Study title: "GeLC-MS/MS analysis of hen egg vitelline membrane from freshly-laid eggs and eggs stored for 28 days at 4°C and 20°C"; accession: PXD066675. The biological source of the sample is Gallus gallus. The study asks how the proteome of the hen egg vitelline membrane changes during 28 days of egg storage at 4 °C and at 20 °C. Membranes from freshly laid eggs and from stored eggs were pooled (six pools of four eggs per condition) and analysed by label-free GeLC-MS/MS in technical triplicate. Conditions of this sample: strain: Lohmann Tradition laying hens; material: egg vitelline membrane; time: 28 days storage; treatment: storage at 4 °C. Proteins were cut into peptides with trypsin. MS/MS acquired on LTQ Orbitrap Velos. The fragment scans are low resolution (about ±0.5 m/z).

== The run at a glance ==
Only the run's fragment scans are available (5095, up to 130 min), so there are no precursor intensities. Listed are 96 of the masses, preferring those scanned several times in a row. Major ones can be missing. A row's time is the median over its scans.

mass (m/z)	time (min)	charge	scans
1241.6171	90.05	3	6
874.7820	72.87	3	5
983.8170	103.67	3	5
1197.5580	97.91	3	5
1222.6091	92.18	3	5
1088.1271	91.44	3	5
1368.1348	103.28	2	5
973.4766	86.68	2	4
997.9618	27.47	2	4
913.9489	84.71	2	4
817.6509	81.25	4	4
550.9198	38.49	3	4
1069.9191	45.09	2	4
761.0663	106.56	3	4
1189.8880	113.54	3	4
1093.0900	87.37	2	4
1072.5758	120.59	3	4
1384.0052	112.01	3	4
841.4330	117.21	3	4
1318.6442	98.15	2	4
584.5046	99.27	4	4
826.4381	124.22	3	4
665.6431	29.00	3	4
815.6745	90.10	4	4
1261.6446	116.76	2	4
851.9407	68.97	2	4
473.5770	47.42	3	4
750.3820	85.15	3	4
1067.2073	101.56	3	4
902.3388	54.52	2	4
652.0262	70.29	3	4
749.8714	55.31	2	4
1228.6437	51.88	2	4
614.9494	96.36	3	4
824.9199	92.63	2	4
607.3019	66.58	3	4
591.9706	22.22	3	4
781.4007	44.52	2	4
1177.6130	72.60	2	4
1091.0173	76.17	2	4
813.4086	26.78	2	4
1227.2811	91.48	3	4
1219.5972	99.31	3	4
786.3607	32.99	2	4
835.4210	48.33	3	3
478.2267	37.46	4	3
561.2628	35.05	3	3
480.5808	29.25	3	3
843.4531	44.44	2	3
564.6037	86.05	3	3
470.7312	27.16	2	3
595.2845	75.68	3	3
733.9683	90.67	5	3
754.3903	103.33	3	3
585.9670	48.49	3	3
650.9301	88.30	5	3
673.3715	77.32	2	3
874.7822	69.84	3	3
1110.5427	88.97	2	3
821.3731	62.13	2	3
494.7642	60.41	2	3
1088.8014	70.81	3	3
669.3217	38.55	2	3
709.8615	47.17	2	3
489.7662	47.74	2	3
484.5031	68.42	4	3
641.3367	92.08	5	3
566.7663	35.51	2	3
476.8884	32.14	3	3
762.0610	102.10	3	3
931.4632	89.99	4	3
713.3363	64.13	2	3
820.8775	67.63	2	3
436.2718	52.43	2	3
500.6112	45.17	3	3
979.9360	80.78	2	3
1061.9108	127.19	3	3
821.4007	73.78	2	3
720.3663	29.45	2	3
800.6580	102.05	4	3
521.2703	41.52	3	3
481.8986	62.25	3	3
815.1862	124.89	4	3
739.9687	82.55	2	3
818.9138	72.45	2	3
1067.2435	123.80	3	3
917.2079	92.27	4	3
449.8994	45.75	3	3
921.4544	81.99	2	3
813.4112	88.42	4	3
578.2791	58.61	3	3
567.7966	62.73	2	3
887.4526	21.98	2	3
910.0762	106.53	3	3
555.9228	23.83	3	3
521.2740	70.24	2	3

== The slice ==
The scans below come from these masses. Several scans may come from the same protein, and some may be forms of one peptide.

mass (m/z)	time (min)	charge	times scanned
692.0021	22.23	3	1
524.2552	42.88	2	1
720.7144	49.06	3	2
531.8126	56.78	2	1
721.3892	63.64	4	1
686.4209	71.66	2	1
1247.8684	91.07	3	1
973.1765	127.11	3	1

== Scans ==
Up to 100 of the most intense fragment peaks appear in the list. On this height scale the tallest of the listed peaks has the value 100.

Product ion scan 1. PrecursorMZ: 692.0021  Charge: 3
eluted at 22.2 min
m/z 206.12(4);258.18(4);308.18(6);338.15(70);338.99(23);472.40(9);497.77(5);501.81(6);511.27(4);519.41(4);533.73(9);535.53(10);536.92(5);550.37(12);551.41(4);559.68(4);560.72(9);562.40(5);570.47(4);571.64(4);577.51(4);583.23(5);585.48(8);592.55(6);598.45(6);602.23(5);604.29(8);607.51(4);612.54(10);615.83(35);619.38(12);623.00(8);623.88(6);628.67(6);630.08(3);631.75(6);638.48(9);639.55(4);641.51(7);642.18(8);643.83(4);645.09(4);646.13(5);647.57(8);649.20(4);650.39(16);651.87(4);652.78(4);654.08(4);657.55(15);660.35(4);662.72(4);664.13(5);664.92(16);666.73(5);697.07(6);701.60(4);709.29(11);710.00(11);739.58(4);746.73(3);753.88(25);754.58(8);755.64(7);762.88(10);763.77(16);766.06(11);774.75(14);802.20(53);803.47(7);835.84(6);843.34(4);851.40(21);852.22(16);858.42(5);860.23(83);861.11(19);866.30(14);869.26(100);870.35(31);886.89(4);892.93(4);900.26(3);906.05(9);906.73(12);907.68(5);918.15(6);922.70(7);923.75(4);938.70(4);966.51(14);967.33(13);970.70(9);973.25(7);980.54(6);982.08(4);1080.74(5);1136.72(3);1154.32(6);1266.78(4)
Leading candidate: ETLQGQGHSTITRDPDYR
Estimated confidence: very strong
Peaks accounted for: b16++ (869.26), b16-H2O++ (860.23), y2 (338.15), y14++ (802.20), b14-H2O++ (753.88), b8 (851.40), b6 (657.55), y15++ (866.30), y4 (550.37), y12++ (709.29), b14++ (762.88), y10++ (612.54), b4 (472.40), y4 isotope (551.41), y9 (1136.72)

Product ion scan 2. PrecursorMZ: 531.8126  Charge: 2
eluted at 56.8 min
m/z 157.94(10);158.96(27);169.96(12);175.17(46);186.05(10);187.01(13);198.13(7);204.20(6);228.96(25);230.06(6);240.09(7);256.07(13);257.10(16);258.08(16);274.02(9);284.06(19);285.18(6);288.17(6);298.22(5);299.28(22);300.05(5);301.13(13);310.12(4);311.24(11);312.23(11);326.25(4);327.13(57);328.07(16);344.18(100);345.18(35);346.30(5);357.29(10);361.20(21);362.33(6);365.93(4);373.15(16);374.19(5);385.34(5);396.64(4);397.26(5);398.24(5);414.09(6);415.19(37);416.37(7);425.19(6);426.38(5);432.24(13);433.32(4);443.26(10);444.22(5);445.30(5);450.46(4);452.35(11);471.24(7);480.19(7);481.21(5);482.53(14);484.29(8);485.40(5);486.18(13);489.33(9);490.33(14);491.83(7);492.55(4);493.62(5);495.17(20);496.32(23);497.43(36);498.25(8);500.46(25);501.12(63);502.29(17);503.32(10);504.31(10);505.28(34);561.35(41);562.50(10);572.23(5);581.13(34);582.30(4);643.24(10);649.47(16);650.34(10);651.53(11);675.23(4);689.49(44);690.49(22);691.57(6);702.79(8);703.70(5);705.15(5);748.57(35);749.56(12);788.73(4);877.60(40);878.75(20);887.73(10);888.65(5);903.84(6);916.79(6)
Leading candidate: K[+57.0215]EVFELLK
Estimated confidence: very weak
Also possible: [+57.0215]-KEVFELLK (very weak)
Peaks accounted for (best match): b4 (561.35), y7 (877.60), y6 (748.57), y7 isotope (878.75), y5 (649.47), y6 isotope (749.56), b4 isotope (562.50), b2-NH3 (298.22), b3-NH3 (397.26)

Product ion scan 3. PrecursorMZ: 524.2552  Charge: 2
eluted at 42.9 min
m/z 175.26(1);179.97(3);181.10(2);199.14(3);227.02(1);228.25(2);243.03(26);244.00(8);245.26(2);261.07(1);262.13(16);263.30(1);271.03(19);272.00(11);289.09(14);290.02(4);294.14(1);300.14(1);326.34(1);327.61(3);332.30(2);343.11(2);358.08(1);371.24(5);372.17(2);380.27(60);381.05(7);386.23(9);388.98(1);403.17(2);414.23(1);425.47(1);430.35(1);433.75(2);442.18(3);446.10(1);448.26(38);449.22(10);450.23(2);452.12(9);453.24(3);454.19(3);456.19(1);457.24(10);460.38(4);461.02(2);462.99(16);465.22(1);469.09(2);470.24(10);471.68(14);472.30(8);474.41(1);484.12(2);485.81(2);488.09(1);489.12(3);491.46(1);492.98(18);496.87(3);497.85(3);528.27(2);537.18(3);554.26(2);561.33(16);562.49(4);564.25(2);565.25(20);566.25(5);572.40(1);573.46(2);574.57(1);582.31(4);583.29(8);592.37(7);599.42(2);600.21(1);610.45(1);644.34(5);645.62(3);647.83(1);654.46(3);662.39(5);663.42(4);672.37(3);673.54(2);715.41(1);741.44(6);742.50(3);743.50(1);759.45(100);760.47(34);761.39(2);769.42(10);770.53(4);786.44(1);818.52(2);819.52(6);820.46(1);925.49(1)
Leading candidate: QC[+57.0215]PTLWRS
Estimated confidence: very strong
Peaks accounted for: y6 (759.45), y6++ (380.27), y3 (448.26), y6 isotope (760.47), b2-H2O (271.03), y2 (262.13), y4 (561.33), b2 (289.09), b6-NH3 (769.42), y3 isotope (449.22), b4-NH3 (470.24), b3 (386.23), b5-NH3 (583.29), y6-H2O (741.44), y5-H2O (644.34), y5 (662.39), b6-NH3 isotope (770.53), y7++ (460.38), b5-H2O (582.31), y4 isotope (562.49)

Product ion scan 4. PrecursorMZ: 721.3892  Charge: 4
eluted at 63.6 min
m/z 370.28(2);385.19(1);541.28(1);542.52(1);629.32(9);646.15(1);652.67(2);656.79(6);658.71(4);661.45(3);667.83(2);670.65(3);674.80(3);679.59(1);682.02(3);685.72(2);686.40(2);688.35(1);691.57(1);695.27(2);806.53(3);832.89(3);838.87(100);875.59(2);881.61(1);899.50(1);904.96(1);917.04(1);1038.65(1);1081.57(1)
Leading candidate: not identified

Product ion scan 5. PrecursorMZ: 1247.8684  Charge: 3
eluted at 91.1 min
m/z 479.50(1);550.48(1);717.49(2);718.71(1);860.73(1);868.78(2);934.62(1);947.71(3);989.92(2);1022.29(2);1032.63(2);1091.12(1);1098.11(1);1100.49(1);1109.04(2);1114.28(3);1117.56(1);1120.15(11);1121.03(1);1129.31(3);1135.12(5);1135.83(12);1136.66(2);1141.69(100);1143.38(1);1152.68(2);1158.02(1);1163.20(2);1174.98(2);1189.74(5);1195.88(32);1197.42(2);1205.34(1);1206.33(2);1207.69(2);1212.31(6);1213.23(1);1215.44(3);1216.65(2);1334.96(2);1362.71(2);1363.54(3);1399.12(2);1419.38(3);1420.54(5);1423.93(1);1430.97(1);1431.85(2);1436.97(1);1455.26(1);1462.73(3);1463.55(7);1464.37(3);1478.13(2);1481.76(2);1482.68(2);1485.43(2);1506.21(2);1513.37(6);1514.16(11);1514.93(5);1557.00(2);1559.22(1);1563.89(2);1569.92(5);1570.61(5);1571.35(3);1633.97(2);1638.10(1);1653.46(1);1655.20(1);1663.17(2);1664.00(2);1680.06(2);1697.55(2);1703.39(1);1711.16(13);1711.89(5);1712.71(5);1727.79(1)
Leading candidate: no confident match

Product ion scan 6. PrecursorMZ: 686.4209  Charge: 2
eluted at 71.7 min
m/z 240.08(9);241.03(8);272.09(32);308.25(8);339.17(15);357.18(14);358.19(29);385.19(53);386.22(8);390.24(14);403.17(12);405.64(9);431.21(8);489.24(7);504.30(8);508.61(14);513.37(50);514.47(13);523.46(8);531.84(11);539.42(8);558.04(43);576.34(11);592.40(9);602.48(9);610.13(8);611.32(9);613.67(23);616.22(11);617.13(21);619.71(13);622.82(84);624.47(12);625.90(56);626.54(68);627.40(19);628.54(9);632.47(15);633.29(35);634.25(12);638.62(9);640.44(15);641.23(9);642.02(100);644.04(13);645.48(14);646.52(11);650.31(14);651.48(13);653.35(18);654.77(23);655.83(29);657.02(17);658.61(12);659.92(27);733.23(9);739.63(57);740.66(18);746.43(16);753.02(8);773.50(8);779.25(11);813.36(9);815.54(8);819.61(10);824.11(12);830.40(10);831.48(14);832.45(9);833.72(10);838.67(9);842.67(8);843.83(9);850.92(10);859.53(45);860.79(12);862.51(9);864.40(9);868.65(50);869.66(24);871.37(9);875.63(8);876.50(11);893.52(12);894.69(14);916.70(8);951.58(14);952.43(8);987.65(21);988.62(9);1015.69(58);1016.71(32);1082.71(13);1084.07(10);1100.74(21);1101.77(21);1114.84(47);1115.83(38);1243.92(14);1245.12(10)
Leading candidate: KEVFELLKIPR
Estimated confidence: very strong
Peaks accounted for: y10++ (622.82), y5 (626.54), y8 (1015.69), y6 (739.63), y3 (385.19), y4 (513.37), y7 (868.65), y9 (1114.84), b7 (859.53), y9++ (558.04), y9 isotope (1115.83), b5 (633.29), y8 isotope (1016.71), y2 (272.09), y7 isotope (869.66), b8 (987.65), b9 (1100.74), y5 isotope (627.40), y6 isotope (740.66), b6 (746.43), b3-H2O (339.17), y10 (1243.92), b3 (357.18), y8++ (508.61), b9-H2O (1082.71), y4 isotope (514.47), b5 isotope (634.25), y10 isotope (1245.12), b8 isotope (988.62), y3 isotope (386.22), b4 (504.30), b5-H2O++ (308.25)

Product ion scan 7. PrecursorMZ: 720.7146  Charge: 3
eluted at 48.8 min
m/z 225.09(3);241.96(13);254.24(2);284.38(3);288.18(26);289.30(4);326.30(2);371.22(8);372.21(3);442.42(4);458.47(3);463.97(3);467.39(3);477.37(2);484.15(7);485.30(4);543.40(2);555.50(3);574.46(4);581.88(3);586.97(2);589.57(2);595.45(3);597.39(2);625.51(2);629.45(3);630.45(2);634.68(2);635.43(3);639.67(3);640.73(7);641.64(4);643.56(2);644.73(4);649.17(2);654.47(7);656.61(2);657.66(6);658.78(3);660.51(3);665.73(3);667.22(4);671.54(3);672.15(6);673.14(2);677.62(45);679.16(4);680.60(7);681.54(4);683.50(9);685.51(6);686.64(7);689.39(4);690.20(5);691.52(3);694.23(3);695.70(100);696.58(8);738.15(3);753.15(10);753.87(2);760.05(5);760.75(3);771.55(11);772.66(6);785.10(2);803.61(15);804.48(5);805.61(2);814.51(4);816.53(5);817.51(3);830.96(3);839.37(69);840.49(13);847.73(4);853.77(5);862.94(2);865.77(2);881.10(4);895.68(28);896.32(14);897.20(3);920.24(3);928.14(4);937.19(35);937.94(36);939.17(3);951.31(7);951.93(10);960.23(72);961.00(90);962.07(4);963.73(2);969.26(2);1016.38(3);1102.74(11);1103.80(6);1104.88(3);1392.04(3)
Leading candidate: IQEIATDPGAEKNYKVDLR
Estimated confidence: strong
Peaks accounted for: y12++ (695.70), y17++ (960.23), y15++ (839.37), b17++ (937.19), y16++ (895.68), y2 (288.18), y14++ (803.61), b2 (241.96), b7 (771.55), y13++ (753.15), y18+++ (683.50), b3 (371.22), b7 isotope (772.66)

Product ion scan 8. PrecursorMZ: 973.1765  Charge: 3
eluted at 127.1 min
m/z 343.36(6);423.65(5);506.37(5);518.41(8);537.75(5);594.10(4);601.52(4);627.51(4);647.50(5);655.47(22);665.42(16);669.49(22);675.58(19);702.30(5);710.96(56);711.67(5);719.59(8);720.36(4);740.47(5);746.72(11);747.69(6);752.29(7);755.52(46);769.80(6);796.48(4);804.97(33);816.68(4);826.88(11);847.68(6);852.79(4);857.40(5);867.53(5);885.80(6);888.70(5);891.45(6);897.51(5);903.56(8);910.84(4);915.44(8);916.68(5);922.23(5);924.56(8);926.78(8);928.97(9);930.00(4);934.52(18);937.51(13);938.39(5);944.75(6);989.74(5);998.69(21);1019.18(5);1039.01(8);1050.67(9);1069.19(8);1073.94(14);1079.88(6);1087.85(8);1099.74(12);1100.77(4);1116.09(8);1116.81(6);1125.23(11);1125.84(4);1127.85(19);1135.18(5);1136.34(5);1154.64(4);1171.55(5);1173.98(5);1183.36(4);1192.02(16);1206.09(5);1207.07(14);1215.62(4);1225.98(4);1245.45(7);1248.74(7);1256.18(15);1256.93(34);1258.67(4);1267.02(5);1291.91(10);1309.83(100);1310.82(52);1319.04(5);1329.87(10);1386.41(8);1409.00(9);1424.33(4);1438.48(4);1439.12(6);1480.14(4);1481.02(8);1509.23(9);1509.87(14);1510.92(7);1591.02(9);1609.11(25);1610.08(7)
Leading candidate: TASYLEPYDLLTAAVPITDTLYVM[+15.9949]LK
Estimated confidence: strong
Peaks accounted for: y11 (1309.83), b13-H2O++ (710.96), y11 isotope (1310.82), b14++ (755.52), b15++ (804.97), y11++ (655.47), y5 (669.49), y8 (998.69), b6 (665.42), y21++ (1192.02), b23++ (1256.18), b14 (1509.87), b22++ (1207.07), y9 (1099.74), b14-H2O++ (746.72), y15++ (826.88), b21++ (1125.23), y23++ or b24++ (1329.87), y25++ or y12 (1409.00), b25++ (1386.41), b5-H2O (518.41), b14 isotope (1510.92), b6-H2O (647.50), y4 (506.37), y9 isotope (1100.77)

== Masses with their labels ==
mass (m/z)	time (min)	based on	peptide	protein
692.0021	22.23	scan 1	ETLQGQGHSTITRDPDYR	Long intergenic non-protein coding RNA 954 (A0A8V0XAA5)
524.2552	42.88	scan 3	QC[+57.0215]PTLWRS	UMOD
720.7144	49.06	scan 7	IQEIATDPGAEKNYKVDLR	MUC5B
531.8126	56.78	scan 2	K[+57.0215]EVFELLK (only a guess)	UMOD, if the peptide is right
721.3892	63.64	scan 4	unlabelled	-
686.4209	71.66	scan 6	KEVFELLKIPR	UMOD
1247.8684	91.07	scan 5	unlabelled	-
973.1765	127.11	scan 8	TASYLEPYDLLTAAVPITDTLYVM[+15.9949]LK	UMOD

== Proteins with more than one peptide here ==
- Scans 3, 6 and 8: 3 peptides of Uromodulin (UMOD, A0A8V0ZX78). These scans cover residues 99-109, 223-248 and 339-346 of its 419 residues. Scan 2 may belong here too.